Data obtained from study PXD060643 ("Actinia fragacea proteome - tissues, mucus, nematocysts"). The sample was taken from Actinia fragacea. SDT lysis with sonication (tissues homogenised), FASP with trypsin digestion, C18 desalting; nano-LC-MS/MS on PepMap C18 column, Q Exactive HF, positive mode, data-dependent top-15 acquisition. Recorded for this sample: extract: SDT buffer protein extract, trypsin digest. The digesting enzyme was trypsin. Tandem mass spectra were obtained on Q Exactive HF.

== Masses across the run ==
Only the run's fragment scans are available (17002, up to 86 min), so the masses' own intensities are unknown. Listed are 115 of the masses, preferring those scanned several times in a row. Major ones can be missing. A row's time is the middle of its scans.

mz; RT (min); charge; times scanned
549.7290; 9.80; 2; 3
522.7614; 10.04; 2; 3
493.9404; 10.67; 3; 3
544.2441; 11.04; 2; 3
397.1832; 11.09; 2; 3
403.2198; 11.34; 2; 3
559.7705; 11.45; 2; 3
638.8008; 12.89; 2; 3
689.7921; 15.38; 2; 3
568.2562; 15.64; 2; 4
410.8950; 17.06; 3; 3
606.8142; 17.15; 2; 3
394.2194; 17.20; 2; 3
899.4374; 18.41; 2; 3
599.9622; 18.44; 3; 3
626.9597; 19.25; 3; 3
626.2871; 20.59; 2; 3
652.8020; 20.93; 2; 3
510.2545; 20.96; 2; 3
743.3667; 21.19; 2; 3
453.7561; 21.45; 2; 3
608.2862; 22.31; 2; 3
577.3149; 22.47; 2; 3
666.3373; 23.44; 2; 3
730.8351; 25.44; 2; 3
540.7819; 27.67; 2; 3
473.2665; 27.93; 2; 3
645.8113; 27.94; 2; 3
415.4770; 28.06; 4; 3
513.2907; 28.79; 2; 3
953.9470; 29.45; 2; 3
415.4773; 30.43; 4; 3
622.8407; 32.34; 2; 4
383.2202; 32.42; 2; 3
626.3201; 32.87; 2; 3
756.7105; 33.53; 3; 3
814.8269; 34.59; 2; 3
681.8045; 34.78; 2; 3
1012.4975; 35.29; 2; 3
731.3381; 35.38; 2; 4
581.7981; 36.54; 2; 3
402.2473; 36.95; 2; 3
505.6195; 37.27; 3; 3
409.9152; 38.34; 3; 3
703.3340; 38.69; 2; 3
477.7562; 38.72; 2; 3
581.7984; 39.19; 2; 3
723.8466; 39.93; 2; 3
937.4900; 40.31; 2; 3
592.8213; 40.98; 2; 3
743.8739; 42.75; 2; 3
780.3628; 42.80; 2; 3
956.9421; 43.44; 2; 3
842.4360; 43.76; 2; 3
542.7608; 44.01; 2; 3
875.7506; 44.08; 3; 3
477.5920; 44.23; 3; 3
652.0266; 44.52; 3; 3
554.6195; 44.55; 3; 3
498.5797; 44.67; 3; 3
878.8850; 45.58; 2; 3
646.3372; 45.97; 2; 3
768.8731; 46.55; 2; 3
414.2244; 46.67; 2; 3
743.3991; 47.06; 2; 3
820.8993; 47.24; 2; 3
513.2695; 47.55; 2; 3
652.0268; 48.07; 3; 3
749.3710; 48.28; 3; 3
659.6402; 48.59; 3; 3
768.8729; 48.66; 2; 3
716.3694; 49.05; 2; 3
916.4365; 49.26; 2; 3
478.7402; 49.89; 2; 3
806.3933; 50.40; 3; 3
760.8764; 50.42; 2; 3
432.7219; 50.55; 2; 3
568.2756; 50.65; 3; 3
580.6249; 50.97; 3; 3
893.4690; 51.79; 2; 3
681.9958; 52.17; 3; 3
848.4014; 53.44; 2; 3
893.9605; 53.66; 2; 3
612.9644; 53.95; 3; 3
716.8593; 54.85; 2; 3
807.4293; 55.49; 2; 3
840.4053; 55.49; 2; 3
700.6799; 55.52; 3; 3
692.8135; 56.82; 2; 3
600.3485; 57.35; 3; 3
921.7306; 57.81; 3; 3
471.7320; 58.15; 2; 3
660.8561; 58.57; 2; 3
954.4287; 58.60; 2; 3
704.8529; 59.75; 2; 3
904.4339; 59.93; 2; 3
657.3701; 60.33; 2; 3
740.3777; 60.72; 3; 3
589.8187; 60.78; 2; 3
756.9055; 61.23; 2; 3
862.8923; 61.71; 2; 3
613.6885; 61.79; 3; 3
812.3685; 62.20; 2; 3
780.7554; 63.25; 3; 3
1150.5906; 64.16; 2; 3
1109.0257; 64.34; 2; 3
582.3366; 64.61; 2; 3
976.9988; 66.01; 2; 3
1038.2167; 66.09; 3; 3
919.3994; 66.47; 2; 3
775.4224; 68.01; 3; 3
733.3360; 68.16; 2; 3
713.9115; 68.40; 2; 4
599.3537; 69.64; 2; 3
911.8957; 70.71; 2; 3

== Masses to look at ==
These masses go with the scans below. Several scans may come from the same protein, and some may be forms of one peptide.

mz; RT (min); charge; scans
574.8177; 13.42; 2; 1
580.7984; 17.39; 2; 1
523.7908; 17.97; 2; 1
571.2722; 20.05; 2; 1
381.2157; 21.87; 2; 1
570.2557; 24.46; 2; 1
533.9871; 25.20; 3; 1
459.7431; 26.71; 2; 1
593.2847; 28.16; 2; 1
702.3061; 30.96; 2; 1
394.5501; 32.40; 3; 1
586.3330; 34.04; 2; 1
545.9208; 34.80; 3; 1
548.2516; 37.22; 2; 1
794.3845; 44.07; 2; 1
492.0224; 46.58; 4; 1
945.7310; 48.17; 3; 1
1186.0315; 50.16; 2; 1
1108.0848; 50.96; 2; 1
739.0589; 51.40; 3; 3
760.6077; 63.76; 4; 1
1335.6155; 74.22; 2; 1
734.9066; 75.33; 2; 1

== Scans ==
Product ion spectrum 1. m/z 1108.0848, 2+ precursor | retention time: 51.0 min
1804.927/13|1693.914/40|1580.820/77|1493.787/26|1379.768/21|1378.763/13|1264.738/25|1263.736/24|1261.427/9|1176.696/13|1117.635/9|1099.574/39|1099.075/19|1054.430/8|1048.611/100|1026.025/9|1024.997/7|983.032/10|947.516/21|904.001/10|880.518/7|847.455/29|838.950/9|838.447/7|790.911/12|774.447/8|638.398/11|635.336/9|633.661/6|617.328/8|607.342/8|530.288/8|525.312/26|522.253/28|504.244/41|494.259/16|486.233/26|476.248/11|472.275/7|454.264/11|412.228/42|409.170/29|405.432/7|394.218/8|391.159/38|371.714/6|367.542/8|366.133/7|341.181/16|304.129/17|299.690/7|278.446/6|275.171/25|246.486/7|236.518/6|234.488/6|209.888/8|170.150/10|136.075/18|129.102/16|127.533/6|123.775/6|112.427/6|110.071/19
Proposed sequence: YSASIISDDSKPAELLLHGAK, probability 99%
Peak annotations:
  110.071 immonium H
  129.102 y1-H2O
  136.075 immonium Y
  275.171 y3
  304.129 b3-H2O
  391.159 b4-H2O
  394.218 y4-H2O
  409.170 b4
  412.228 y4
  494.259 a5
  504.244 b5-H2O
  522.253 b5
  525.312 y5
  607.342 a6
  617.328 b6-H2O
  635.336 b6
  638.398 y6
  790.911 y15++
  838.447 y16-H2O++
  838.950 y16-NH3++
  847.455 y16++
  880.518 y8
  904.001 y17++
  947.516 y18++
  983.032 y19++
  1026.025 b20-H2O++
  1048.611 y10
  1099.075 p-H2O++
  1099.574 p-NH3++
  1176.696 y11
  1263.736 y12
  1264.738 y12 iso1
  1378.763 y13
  1379.768 y13 iso1
  1493.787 y14
  1580.820 y15
  1693.914 y16

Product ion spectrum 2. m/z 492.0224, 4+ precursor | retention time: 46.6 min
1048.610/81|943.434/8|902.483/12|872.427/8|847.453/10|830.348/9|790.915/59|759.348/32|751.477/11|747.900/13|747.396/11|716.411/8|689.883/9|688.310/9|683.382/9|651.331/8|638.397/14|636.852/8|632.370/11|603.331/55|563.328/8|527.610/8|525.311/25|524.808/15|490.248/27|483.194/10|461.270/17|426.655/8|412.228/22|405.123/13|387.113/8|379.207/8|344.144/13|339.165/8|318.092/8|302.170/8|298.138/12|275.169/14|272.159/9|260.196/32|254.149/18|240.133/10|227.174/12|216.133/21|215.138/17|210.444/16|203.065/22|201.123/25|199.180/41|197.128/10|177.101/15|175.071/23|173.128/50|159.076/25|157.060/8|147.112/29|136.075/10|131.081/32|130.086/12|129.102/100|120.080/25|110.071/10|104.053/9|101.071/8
Compared with scan 1, this peptide measures about 250.09 Da lighter. Shared peaks include scan 1's y3, y4, y5, y6, y10, y15++ and y16++. Moved by the same mass: scan 1's b4 to 159.076 (b2 here), b5 to 272.159 (b3 here).
Proposed sequence: ASIISDDSKPAELLLHGAK, probability 99%
Peak annotations:
  110.071 immonium H
  129.102 y1-H2O
  130.086 y1-NH3
  131.081 a2
  147.112 y1
  159.076 b2
  201.123 y2-NH3
  254.149 b3-H2O
  272.159 b3
  275.169 y3
  298.138 internal PAE
  318.092 internal SDD
  379.207 internal LHGA
  405.123 internal SDDS
  412.228 y4
  524.808 y10++
  525.311 y5
  527.610 y15+++
  632.370 y12++
  638.397 y6
  689.883 y13++
  747.396 y14++
  747.900 y14++ iso1
  751.477 y7
  790.915 y15++
  847.453 y16++
  1048.610 y10

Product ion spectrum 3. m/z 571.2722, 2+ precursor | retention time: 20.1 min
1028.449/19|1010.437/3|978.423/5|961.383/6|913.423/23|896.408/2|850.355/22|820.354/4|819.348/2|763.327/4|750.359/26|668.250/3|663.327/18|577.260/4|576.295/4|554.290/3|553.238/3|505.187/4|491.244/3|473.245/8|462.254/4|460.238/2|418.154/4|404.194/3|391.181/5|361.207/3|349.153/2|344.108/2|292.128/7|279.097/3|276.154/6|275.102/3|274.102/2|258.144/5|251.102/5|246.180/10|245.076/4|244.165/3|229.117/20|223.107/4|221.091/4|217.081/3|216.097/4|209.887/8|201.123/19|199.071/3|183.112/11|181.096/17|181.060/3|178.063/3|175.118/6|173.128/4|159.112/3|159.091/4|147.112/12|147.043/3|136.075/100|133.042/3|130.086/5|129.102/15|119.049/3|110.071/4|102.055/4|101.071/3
Proposed sequence: LDYSSNTDVK, probability 99%
Peak annotations:
  129.102 y1-H2O
  130.086 y1-NH3
  136.075 immonium Y
  147.112 y1
  199.071 internal TD-H2O
  201.123 a2
  216.097 internal NT
  217.081 internal TD
  223.107 internal YS-CO
  229.117 b2
  246.180 y2
  251.102 internal YS
  279.097 internal DY
  361.207 y3
  418.154 internal SNTD
  462.254 y4
  576.295 y5
  663.327 y6
  750.359 y7
  763.327 b7-H2O
  913.423 y8
  1010.437 y9-H2O
  1028.449 y9

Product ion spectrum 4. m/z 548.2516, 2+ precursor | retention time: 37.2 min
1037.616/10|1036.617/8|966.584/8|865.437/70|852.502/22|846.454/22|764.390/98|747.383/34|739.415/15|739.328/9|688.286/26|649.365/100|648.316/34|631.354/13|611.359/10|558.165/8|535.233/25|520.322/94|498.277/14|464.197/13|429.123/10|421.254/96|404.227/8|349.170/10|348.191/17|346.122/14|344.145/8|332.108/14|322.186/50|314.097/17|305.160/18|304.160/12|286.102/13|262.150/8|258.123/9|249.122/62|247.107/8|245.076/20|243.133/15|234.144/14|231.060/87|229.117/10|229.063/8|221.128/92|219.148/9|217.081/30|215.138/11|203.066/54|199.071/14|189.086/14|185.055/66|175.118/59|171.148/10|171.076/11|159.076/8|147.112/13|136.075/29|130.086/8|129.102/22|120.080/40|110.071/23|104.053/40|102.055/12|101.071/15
Proposed sequence: DDTDEVVFR, probability 99%
Peak annotations:
  102.055 immonium E
  120.080 immonium F
  175.118 y1
  189.086 internal DT-CO
  199.071 internal DT-H2O
  203.066 a2
  217.081 internal DT
  229.117 internal EV
  231.060 b2
  245.076 internal DE
  305.160 y2-NH3
  314.097 b3-H2O
  322.186 y2
  332.108 b3
  344.145 internal DEV
  346.122 internal TDE
  404.227 y3-NH3
  421.254 y3
  429.123 b4-H2O
  520.322 y4
  558.165 b5-H2O
  631.354 y5-H2O
  649.365 y5
  764.390 y6
  865.437 y7

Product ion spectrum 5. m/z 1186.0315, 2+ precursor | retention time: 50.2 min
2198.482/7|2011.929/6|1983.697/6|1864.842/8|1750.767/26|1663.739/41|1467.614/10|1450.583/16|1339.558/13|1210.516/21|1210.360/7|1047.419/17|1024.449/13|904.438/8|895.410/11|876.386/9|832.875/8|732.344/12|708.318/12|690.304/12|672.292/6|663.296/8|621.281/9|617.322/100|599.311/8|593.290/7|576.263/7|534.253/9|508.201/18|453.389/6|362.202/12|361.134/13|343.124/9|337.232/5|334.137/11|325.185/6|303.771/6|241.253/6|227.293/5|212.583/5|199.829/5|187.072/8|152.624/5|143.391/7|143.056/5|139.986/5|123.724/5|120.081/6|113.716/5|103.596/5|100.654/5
Proposed sequence: SSGEFLSPVQEGEEYDPSANTK, probability 99%
Peak annotations:
  120.081 immonium F
  187.072 internal GE
  325.185 internal PVQ
  334.137 internal GEF
  343.124 b4-H2O
  361.134 b4
  362.202 y3
  508.201 b5
  593.290 a6
  599.311 y6-H2O
  617.322 y6
  621.281 b6
  690.304 b7-H2O
  708.318 b7
  732.344 y7
  895.410 y8
  904.438 b9
  1024.449 y9
  1210.516 y11
  1339.558 y12
  1450.583 y13-NH3
  1467.614 y13
  1663.739 y15
  1750.767 y16

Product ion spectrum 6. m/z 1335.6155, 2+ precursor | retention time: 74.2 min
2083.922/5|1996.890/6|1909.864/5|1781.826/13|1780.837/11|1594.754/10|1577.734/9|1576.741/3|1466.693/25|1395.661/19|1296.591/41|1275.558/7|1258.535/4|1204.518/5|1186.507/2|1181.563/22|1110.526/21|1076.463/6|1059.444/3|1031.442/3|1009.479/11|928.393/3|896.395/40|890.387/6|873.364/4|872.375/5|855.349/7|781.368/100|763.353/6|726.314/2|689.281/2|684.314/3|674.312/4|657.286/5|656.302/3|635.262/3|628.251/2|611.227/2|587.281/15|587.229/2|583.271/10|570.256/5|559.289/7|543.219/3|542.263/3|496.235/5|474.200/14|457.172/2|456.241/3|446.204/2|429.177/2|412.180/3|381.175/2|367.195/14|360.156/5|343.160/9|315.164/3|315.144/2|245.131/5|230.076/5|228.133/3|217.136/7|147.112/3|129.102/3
Proposed sequence: MIDNLSSEWQAVDATIDPTSEGYK, probability 99%
Peak annotations:
  129.102 y1-H2O
  147.112 y1
  217.136 a2
  228.133 internal NL
  230.076 internal DN
  245.131 b2
  315.144 internal WQ
  315.164 internal NLS
  343.160 internal IDN
  360.156 b3
  367.195 y3
  446.204 a4
  456.241 internal IDNL
  457.172 b4-NH3
  474.200 b4
  496.235 y4
  559.289 a5
  570.256 b5-NH3
  583.271 y5
  587.281 b5
  635.262 internal PTSEGY
  656.302 b6-H2O
  657.286 b6-NH3
  674.312 b6
  684.314 y6
  763.353 y7-H2O
  781.368 y7
  872.375 b8-H2O
  873.364 b8-NH3
  890.387 b8
  896.395 y8
  1009.479 y9
  1059.444 b9-NH3
  1076.463 b9
  1110.526 y10
  1181.563 y11
  1186.507 b10-H2O
  1204.518 b10
  1258.535 b11-NH3
  1275.558 b11
  1296.591 y12
  1395.661 y13
  1466.693 y14
  1576.741 y15-H2O
  1577.734 y15-NH3
  1594.754 y15
  1780.837 y16
  1781.826 y16 iso1
  1909.864 y17
  1996.890 y18
  2083.922 y19

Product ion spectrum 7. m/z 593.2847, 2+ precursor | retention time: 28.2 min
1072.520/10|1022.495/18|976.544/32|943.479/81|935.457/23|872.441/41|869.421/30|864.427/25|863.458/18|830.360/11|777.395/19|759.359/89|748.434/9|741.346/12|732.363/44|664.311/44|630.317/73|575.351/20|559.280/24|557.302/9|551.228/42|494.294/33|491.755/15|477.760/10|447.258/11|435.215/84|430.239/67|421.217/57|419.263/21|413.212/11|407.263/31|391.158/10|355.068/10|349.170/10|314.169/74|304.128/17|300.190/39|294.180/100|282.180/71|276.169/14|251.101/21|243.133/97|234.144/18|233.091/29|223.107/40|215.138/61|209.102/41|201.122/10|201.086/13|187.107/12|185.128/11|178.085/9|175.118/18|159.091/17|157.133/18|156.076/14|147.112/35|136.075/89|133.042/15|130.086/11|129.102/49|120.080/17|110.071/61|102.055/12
Compared with scan 1, this peptide measures about 1029.60 Da lighter. Moved by the same mass: scan 1's y12 to 234.144 (y2 here), y13 to 349.170 (y3 here), y15 to 551.228 (y5 here), y16 to 664.311 (y6 here).
Proposed sequence: YSASIISDDSK, probability 99%
Peak annotations:
  129.102 y1-H2O
  130.086 y1-NH3
  136.075 immonium Y
  147.112 y1
  223.107 a2
  233.091 b2-H2O
  234.144 y2
  251.101 b2
  304.128 b3-H2O
  349.170 y3
  391.158 b4-H2O
  551.228 y5
  664.311 y6
  777.395 y7
  864.427 y8
  935.457 y9
  1022.495 y10

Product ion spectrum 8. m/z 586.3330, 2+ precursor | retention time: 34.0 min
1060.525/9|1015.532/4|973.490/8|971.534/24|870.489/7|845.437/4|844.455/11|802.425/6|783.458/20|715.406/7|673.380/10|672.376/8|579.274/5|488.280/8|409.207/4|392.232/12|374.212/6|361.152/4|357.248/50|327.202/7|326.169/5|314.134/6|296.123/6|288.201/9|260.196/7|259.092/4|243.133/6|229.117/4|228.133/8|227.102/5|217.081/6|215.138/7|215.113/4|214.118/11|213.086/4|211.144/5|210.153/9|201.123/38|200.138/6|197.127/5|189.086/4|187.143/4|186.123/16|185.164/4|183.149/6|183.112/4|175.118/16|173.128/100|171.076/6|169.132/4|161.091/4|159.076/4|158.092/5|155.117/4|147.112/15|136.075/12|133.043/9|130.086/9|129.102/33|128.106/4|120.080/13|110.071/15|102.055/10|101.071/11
Proposed sequence: TVTSPESIPLK, probability 99%
Peak annotations:
  102.055 immonium E
  129.102 y1-H2O
  130.086 y1-NH3
  147.112 y1
  161.091 internal TS-CO
  171.076 internal TS-H2O
  173.128 a2
  183.112 b2-H2O
  183.149 internal IP-CO
  189.086 internal TS
  201.123 b2
  211.144 internal IP
  217.081 internal ES
  227.102 internal PE
  260.196 y2
  296.123 internal SPE-H2O
  314.134 internal SPE
  357.248 y3
  392.232 y7++
  783.458 y7
  870.489 y8
  971.534 y9

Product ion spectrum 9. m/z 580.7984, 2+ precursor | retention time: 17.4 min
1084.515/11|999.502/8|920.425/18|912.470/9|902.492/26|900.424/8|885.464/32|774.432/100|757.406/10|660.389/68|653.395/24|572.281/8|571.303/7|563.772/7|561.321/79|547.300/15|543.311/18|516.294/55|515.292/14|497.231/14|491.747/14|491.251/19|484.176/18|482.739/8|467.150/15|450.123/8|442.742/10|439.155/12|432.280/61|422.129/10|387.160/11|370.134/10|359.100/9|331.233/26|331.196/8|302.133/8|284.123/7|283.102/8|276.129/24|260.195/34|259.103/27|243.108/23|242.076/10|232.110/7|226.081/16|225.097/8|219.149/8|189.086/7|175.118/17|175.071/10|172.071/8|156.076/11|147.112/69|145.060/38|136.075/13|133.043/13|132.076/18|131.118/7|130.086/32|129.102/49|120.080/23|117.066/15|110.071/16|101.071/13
Proposed sequence: SGNQNVETALK, probability 99%
Peak annotations:
  101.071 immonium Q
  117.066 a2
  129.102 y1-H2O
  130.086 y1-NH3
  145.060 b2
  147.112 y1
  172.071 internal GN
  242.076 b3-NH3
  243.108 internal NQ
  259.103 b3
  260.195 y2
  284.123 internal ETA-H2O
  302.133 internal ETA
  331.233 y3
  370.134 b4-NH3
  387.160 b4
  432.280 y4
  442.742 y8-H2O++
  484.176 b5-NH3
  543.311 y5-H2O
  561.321 y5
  572.281 p-NH3++
  660.389 y6
  757.406 y7-NH3
  774.432 y7
  885.464 y8-NH3
  902.492 y8
  999.502 y9-NH3

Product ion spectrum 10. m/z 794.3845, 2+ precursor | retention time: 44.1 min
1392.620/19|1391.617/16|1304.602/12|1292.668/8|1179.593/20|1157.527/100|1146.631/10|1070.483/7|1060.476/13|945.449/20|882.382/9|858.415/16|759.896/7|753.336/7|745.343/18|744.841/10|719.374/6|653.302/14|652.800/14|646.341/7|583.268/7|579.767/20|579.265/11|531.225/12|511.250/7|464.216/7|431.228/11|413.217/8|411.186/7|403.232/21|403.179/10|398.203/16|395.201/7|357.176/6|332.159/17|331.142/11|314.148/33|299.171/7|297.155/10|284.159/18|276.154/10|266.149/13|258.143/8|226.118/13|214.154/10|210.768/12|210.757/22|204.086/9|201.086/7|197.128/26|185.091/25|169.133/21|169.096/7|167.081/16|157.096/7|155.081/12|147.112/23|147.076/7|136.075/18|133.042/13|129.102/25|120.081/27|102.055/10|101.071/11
Proposed sequence: VPSFPDSPNEIEEK, probability 99%
Peak annotations:
  102.055 immonium E
  120.081 immonium F
  129.102 y1-H2O
  147.112 y1
  157.096 internal PS-CO
  167.081 internal PS-H2O
  169.133 a2
  185.091 internal PS
  197.128 b2
  258.143 y2-H2O
  266.149 b3-H2O
  276.154 y2
  284.159 b3
  314.148 internal PSF-H2O
  332.159 internal PSF
  357.176 internal NEI
  403.232 a4
  413.217 b4-H2O
  431.228 b4
  464.216 y8-H2O++
  579.265 y10++
  583.268 internal PNEIE
  652.800 y11++
  653.302 y11++ iso1
  744.841 y13++
  745.343 y13++ iso1
  858.415 y7
  945.449 y8
  1060.476 y9
  1070.483 b10
  1157.527 y10
  1304.602 y11
  1391.617 y12
  1392.620 y12 iso1

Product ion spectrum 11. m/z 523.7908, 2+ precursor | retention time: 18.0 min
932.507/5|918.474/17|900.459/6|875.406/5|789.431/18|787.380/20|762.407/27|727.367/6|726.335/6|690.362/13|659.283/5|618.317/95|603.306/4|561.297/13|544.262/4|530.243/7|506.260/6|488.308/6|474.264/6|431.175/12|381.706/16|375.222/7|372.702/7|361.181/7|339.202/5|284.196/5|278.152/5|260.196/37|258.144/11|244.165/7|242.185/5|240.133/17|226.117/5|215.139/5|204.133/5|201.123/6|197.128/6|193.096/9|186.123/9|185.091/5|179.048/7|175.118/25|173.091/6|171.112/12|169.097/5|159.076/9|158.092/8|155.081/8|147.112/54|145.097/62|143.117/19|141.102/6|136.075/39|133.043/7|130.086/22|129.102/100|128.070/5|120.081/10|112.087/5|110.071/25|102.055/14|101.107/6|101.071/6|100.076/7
Proposed sequence: KEVSDLDIK, probability 99%
Peak annotations:
  101.107 a1
  102.055 immonium E
  129.102 y1-H2O
  130.086 y1-NH3
  147.112 y1
  240.133 b2-H2O
  242.185 y2-H2O
  258.144 b2
  260.196 y2
  339.202 b3-H2O
  375.222 y3
  431.175 internal EVSD
  488.308 y4
  690.362 y6
  787.380 b7
  789.431 y7
  900.459 b8
  918.474 y8

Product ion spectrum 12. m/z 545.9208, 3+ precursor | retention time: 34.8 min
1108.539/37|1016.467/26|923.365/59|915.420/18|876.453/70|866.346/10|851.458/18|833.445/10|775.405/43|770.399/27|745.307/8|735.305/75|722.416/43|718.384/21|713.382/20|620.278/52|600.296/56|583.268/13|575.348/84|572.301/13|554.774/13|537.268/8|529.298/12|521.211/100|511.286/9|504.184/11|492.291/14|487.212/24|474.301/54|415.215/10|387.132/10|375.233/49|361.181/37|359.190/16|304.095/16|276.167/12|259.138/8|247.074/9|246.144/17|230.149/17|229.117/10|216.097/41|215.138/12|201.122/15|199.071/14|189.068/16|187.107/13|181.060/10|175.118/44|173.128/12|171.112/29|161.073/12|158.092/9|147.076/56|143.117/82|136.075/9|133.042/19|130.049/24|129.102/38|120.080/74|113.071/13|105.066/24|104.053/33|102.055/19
Proposed sequence: KDNEIIGMDVC(cam)GER, probability 99%
Peak annotations:
  102.055 immonium E
  104.053 immonium M
  133.042 immonium C(cam)
  158.092 y1-NH3
  175.118 y1
  304.095 internal GMD
  361.181 y3
  487.212 b4
  504.184 y4-NH3
  521.211 y4
  572.301 a5
  583.268 b5-NH3
  600.296 b5
  620.278 y5
  713.382 b6
  735.305 y6
  770.399 b7
  866.346 y7
  923.365 y8
  1016.467 b9

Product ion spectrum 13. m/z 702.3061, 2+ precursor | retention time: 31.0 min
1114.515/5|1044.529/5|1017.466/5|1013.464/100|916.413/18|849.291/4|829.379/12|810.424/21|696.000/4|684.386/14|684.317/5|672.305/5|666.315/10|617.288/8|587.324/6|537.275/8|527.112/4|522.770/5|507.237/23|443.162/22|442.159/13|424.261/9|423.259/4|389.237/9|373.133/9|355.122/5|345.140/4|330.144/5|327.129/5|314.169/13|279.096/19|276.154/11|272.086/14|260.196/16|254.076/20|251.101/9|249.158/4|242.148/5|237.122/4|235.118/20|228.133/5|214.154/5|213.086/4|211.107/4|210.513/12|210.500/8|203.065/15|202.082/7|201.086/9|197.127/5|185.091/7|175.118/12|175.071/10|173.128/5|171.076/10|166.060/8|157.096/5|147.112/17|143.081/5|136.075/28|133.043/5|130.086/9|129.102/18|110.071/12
Proposed sequence: DSSTPSYEFQSR, probability 99%
Peak annotations:
  136.075 immonium Y
  175.071 a2
  175.118 y1
  203.065 b2
  272.086 b3-H2O
  373.133 b4-H2O
  507.237 y8++
  537.275 y4
  666.315 y5
  829.379 y6
  916.413 y7
  1013.464 y8
  1114.515 y9

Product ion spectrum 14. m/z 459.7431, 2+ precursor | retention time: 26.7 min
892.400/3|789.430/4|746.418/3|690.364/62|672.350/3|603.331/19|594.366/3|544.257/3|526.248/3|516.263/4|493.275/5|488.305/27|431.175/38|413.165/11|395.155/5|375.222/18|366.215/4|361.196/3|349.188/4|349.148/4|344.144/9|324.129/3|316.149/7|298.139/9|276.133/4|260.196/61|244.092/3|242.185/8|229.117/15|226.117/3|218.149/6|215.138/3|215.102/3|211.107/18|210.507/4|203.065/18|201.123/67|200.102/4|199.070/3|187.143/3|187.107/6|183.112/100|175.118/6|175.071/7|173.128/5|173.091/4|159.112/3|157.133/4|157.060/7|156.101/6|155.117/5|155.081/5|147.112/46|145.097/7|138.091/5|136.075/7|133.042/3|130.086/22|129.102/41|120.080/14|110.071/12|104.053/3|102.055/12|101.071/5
Compared with scan 11, this peptide measures about 128.10 Da lighter. Shared peaks include scan 11's y1, y2, y3, y4, y6 and y7.
Proposed sequence: EVSDLDIK, probability 99%
Peak annotations:
  102.055 a1
  129.102 y1-H2O
  130.086 y1-NH3
  147.112 y1
  159.112 internal VS-CO
  175.071 internal SD-CO
  187.107 internal VS
  201.123 a2
  203.065 internal SD
  211.107 b2-H2O
  229.117 b2
  242.185 y2-H2O
  260.196 y2
  298.139 b3-H2O
  316.149 b3
  344.144 internal DLD
  375.222 y3
  413.165 b4-H2O
  431.175 b4
  488.305 y4
  516.263 a5
  526.248 b5-H2O
  544.257 b5
  603.331 y5
  672.350 y6-H2O
  690.364 y6
  789.430 y7

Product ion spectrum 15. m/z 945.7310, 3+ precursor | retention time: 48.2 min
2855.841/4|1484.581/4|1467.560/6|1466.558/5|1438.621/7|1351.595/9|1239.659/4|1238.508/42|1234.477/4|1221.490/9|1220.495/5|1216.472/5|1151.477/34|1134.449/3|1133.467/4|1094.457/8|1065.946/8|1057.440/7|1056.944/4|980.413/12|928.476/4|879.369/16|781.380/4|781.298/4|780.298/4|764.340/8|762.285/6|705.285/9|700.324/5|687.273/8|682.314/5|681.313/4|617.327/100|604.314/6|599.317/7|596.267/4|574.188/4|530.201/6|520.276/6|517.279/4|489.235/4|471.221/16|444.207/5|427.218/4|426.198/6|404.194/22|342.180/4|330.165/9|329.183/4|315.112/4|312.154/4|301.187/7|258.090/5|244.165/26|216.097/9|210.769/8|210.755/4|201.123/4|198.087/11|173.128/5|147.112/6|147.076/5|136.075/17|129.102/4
Proposed sequence: GSALDC(cam)TPC(cam)GAGSYSISGNTDC(cam)SLC(cam)PK, probability 99%
Peak annotations:
  129.102 y1-H2O
  136.075 immonium Y
  147.112 y1
  173.128 internal SI-CO
  198.087 b3-H2O
  201.123 internal SI
  216.097 b3
  244.165 y2
  258.090 internal PC(cam)
  301.187 a4
  315.112 internal PC(cam)G
  329.183 b4
  404.194 y3
  426.198 b5-H2O
  444.207 b5
  517.279 y4
  530.201 internal PC(cam)GAGS
  604.314 y5
  687.273 b7-H2O
  705.285 b7
  764.340 y6
  879.369 y7
  980.413 y8
  1056.944 y20-H2O++
  1057.440 y20-NH3++
  1065.946 y20++
  1094.457 y9
  1133.467 y10-H2O
  1134.449 y10-NH3
  1151.477 y10
  1216.472 b13-H2O
  1220.495 y11-H2O
  1221.490 y11-NH3
  1234.477 b13
  1238.508 y11
  1351.595 y12
  1438.621 y13
  1466.558 b15-H2O
  1467.560 b15-H2O iso1
  1484.581 b15

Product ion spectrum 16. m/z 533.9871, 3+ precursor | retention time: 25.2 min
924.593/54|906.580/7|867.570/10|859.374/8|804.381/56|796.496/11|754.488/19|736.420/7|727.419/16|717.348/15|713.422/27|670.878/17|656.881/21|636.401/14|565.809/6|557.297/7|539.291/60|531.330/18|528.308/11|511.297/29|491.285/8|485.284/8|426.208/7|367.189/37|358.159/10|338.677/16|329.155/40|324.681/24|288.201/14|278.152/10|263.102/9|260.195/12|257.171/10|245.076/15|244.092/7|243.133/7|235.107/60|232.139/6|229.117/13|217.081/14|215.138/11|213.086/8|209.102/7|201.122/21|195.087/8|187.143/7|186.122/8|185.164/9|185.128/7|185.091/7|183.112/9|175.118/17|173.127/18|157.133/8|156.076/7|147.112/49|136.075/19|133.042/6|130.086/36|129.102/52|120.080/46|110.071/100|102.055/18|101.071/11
Proposed sequence: GRDPLHGIQRPLLK, probability 99%
Peak annotations:
  101.071 immonium Q
  110.071 immonium H
  129.102 y1-H2O
  130.086 y1-NH3
  147.112 y1
  156.076 b3-H2O++
  185.091 internal DP-CO
  187.143 y3++
  195.087 internal HG
  213.086 internal DP
  260.195 y2
  329.155 b3
  338.677 b6++
  367.189 b7++
  426.208 b4
  511.297 a5
  528.308 p-NH3+++
  531.330 y9++
  539.291 b5
  557.297 b10-NH3++
  565.809 b10++
  636.401 y11++
  670.878 b12++
  727.419 b13++
  754.488 y6
  867.570 y7
  924.593 y8

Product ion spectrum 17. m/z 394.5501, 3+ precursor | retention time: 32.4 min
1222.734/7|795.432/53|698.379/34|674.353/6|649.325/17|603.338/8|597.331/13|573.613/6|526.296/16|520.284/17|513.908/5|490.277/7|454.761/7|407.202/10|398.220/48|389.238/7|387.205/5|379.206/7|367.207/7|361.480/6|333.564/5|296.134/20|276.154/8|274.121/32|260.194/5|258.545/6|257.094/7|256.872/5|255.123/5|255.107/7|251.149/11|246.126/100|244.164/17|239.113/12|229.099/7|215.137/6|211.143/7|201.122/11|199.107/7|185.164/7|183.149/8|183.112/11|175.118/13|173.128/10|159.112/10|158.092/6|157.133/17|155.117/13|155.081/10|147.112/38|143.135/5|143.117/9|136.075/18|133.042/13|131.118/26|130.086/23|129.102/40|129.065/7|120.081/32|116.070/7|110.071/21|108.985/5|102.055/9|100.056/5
Proposed sequence: LC(cam)LPTAHLEK, probability 99%
Peak annotations:
  102.055 immonium E
  110.071 immonium H
  129.102 y1-H2O
  130.086 y1-NH3
  133.042 immonium C(cam)
  147.112 y1
  183.149 internal LP-CO
  199.107 internal PT
  211.143 internal LP
  246.126 a2
  251.149 internal HL
  274.121 b2
  276.154 y2
  387.205 b3
  389.238 y3
  398.220 y7++
  407.202 internal PTAH
  454.761 y8++
  520.284 internal PTAHL
  526.296 y4
  597.331 y5
  649.325 internal PTAHLE
  698.379 y6
  795.432 y7

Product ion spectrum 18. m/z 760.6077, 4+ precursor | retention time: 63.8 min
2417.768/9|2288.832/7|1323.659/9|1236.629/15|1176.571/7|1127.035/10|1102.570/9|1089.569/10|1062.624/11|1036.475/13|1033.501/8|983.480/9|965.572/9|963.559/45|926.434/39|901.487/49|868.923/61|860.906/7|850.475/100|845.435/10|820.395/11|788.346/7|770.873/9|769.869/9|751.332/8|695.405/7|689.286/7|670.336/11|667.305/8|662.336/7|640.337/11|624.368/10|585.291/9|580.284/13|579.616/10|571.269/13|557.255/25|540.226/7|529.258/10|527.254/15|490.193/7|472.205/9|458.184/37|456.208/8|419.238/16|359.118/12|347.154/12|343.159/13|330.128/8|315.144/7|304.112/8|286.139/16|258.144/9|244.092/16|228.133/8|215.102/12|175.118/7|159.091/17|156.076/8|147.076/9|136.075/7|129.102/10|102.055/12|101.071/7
Proposed sequence: SSEWQAVDATIDPTSEGYKEFLIC(cam)HR, probability 99%
Peak annotations:
  101.071 immonium Q
  102.055 immonium E
  136.075 immonium Y
  147.076 a2
  159.091 immonium W
  175.118 y1
  286.139 internal AVD
  304.112 b3
  472.205 y3
  490.193 b4
  579.616 y14+++
  585.291 y4
  689.286 b6
  769.869 y12++
  788.346 b7
  820.395 y13++
  845.435 y6
  868.923 y14++
  926.434 y15++
  1033.501 y17++
  1102.570 y8

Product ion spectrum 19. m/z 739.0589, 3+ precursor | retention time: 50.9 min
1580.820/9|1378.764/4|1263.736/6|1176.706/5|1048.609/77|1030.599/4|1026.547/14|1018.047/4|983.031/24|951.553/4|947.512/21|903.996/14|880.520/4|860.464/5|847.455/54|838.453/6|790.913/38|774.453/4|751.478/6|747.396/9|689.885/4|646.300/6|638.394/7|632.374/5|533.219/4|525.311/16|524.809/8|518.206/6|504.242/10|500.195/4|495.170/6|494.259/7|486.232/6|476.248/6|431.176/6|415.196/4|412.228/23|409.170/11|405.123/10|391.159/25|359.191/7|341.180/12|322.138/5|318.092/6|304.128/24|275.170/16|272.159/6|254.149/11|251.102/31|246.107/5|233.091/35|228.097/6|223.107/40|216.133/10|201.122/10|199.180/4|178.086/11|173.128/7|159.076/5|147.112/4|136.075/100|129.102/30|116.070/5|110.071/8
Same neutral mass as scan 1, at another charge and at about the same time. The peaks in common include that scan's y12, y13, y15, y15++, y16++, y17++, y18++ and y19++.
Proposed sequence: YSASIISDDSKPAELLLHGAK, probability 99%
Peak annotations:
  110.071 immonium H
  129.102 y1-H2O
  136.075 immonium Y
  147.112 y1
  159.076 internal SA
  201.122 y2-NH3
  216.133 internal SK
  223.107 a2
  228.097 internal SAS-H2O
  233.091 b2-H2O
  246.107 internal SAS
  251.102 b2
  254.149 internal ASI-H2O
  272.159 internal ASI
  275.170 y3
  304.128 b3-H2O
  318.092 internal SDD
  322.138 b3
  359.191 internal SASI
  391.159 b4-H2O
  405.123 internal SDDS
  409.170 b4
  412.228 y4
  431.176 internal ISDD
  504.242 b5-H2O
  524.809 y10++
  525.311 y5
  632.374 y12++
  638.394 y6
  689.885 y13++
  747.396 y14++
  751.478 y7
  790.913 y15++
  838.453 y16-H2O++
  847.455 y16++
  880.520 y8
  903.996 y17++
  947.512 y18++
  951.553 y9
  983.031 y19++
  1026.547 y20++
  1030.599 y10-H2O
  1048.609 y10
  1176.706 y11
  1263.736 y12
  1378.764 y13
  1580.820 y15

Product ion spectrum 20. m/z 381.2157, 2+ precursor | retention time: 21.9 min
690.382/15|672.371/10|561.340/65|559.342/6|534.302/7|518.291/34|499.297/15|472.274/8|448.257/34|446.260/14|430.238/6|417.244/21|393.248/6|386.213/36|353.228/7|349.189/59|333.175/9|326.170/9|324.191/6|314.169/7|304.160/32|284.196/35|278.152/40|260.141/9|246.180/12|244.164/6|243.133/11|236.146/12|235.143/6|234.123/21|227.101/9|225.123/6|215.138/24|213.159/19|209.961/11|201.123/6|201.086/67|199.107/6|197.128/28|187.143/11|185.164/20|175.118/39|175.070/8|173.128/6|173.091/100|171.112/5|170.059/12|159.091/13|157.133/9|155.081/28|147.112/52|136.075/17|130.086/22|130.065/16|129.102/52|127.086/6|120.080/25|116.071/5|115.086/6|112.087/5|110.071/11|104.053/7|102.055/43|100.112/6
Proposed sequence: AEVLAMK, probability 40%; AEVIAMK, probability 40%; anything else, probability 20%
I/L variants: identical fragment masses.
Peak annotations for the leading candidate:
  102.055 immonium E
  104.053 immonium M
  129.102 y1-H2O
  130.086 y1-NH3
  147.112 y1
  173.091 a2
  201.086 b2
  260.141 y2-H2O
  278.152 y2
  284.196 internal VLA
  349.189 y3
  561.340 y5
  672.371 y6-H2O
  690.382 y6

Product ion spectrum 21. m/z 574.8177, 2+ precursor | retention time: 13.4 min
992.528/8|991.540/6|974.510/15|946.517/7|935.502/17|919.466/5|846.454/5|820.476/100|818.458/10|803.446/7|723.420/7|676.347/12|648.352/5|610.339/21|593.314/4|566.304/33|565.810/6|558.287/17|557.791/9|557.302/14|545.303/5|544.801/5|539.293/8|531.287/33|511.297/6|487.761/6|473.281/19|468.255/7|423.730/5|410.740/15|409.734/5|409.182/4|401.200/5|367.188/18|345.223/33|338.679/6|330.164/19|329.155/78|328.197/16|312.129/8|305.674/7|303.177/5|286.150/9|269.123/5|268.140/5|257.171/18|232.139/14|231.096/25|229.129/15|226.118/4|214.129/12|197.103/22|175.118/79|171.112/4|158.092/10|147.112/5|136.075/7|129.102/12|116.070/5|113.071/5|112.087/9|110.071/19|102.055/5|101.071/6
Relative to scan 16, the neutral mass is about 451.32 Da lighter. The peaks in common include that scan's b3, b5, b6++ and b7++. Shifted by that mass, divided by the ion's charge: that scan's y6 to 303.177 (y2 here), y8 to 473.281 (y4 here), y9++ to 305.674 (y5++ here), y11++ to 410.740 (y7++ here).
Proposed sequence: GRDPLHGIQR, probability 99%
Peak annotations:
  101.071 immonium Q
  110.071 immonium H
  112.087 immonium R-NH3
  158.092 y1-NH3
  171.112 internal GI
  175.118 y1
  197.103 b2-NH3
  214.129 b2
  286.150 y2-NH3
  303.177 y2
  305.674 y5++
  312.129 b3-NH3
  329.155 b3
  330.164 b6-NH3++
  338.679 b6++
  367.188 b7++
  409.182 b4-NH3
  410.740 y7++
  423.730 b8++
  468.255 y8++
  473.281 y4
  487.761 b9++
  511.297 a5
  539.293 b5
  565.810 p-H2O++
  566.304 p-NH3++
  593.314 y5-NH3
  610.339 y5
  648.352 a6
  676.347 b6
  723.420 y6
  803.446 y7-NH3
  818.458 a8
  820.476 y7
  846.454 b8
  935.502 y8
  946.517 a9
  974.510 b9

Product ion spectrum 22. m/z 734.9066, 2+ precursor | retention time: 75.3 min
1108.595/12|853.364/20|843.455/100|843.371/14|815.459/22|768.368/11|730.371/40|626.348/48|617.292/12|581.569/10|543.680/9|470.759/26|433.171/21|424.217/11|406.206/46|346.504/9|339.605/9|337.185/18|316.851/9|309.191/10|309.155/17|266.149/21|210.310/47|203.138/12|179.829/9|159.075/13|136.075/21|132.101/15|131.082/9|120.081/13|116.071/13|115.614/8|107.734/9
Proposed sequence: unidentified

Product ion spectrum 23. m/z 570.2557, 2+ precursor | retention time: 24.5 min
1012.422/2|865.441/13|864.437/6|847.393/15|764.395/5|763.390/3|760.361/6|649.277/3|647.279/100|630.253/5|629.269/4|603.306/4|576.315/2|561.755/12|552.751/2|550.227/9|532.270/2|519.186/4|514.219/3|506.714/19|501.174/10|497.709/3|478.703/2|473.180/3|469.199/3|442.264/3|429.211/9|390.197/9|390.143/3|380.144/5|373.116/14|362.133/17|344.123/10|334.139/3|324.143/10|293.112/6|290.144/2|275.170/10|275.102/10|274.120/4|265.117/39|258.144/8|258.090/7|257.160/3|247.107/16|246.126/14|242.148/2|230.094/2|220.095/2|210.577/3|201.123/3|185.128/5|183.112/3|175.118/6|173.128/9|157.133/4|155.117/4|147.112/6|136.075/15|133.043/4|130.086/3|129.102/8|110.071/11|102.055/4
Proposed sequence: EYSLPC(cam)DQK, probability 99%
Peak annotations:
  102.055 a1
  129.102 y1-H2O
  130.086 y1-NH3
  133.043 immonium C(cam)
  136.075 immonium Y
  147.112 y1
  173.128 internal SL-CO
  183.112 internal SL-H2O
  201.123 internal SL
  230.094 internal PC(cam)-CO
  257.160 y2-H2O
  258.090 internal PC(cam)
  258.144 y2-NH3
  265.117 a2
  275.102 b2-H2O
  275.170 y2
  293.112 b2
  324.143 y5++
  362.133 b3-H2O
  373.116 internal PC(cam)D
  380.144 b3
  390.197 y3
  501.174 internal PC(cam)DQ
  550.227 y4
  629.269 y5-H2O
  630.253 y5-NH3
  647.279 y5
  760.361 y6
  847.393 y7

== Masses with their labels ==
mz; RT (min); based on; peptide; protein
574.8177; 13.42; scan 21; GRDPLHGIQR; Uncharacterized protein LOC116296656 (A0A6P8I6C6)
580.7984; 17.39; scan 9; SGNQNVETALK; 50 kDa hatching enzyme-like (A0A6P8HHB5)
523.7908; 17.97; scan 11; KEVSDLDIK; Titin-like (A0A6P8ISM0)
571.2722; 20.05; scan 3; LDYSSNTDVK; Uncharacterized protein LOC116289304 (A0A6P8H6N1)
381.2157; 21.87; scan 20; AEVLAMK (only a guess); Titin-like (A0A6P8ISM0), if the peptide is right
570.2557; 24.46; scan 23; EYSLPC(cam)DQK; UPF0577 protein KIAA1324-like (A0A6P8HVN7)
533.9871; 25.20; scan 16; GRDPLHGIQRPLLK; Uncharacterized protein LOC116296656 (A0A6P8I6C6)
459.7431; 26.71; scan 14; EVSDLDIK; Titin-like (A0A6P8ISM0)
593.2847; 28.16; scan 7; YSASIISDDSK; Uncharacterized protein LOC116296656 (A0A6P8I6C6)
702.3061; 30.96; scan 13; DSSTPSYEFQSR; Protein phosphatase 1 regulatory subunit 12B (A0A6P8IQ19)
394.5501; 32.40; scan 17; LC(cam)LPTAHLEK; UPF0577 protein KIAA1324-like (A0A6P8HVN7)
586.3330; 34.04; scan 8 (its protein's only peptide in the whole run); TVTSPESIPLK; Titin-like isoform X1 (A0A6P8IES4) (rests on one peptide)
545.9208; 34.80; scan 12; KDNEIIGMDVC(cam)GER; Uncharacterized protein LOC116296656 (A0A6P8I6C6)
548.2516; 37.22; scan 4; DDTDEVVFR; Titin-like (A0A6P8ISM0)
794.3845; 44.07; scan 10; VPSFPDSPNEIEEK; Protein phosphatase 1 regulatory subunit 12B (A0A6P8IQ19)
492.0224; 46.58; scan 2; ASIISDDSKPAELLLHGAK; Uncharacterized protein LOC116296656 (A0A6P8I6C6)
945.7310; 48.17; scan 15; GSALDC(cam)TPC(cam)GAGSYSISGNTDC(cam)SLC(cam)PK; UPF0577 protein KIAA1324-like (A0A6P8HVN7)
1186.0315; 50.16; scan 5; SSGEFLSPVQEGEEYDPSANTK; Titin-like (A0A6P8ISM0)
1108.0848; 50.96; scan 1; YSASIISDDSKPAELLLHGAK; Uncharacterized protein LOC116296656 (A0A6P8I6C6)
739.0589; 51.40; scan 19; YSASIISDDSKPAELLLHGAK; Uncharacterized protein LOC116296656 (A0A6P8I6C6)
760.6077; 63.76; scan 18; SSEWQAVDATIDPTSEGYKEFLIC(cam)HR; Uncharacterized protein LOC116296656 (A0A6P8I6C6)
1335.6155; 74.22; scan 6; MIDNLSSEWQAVDATIDPTSEGYK; Uncharacterized protein LOC116296656 (A0A6P8I6C6)
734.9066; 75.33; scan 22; unlabelled; -

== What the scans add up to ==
- Scans 1, 2, 6, 7, 12, 16, 18, 19 and 21: 8 peptides of Uncharacterized protein LOC116296656 (LOC116296656, A0A6P8I6C6, Actinia tenebrosa). These scans cover residues 19-49, 61-95 and 97-110 of its 115 residues.
- Scans 4, 5, 11 and 14: 4 peptides of Titin-like (LOC116304391, A0A6P8ISM0, Actinia tenebrosa). These scans cover residues 1068-1076, 1194-1202 and 1249-1270 of its 1627 residues. Scan 20 may belong here too.
- Scans 10 and 13: 2 peptides of Protein phosphatase 1 regulatory subunit 12B (LOC116303719, A0A6P8IQ19, Actinia tenebrosa). These scans cover residues 392-405 and 633-644 of its 948 residues.
- Scans 15, 17 and 23: 3 peptides of UPF0577 protein KIAA1324-like (LOC116295656, A0A6P8HVN7, Actinia tenebrosa). These scans cover residues 31-39, 359-368 and 593-619 of its 994 residues.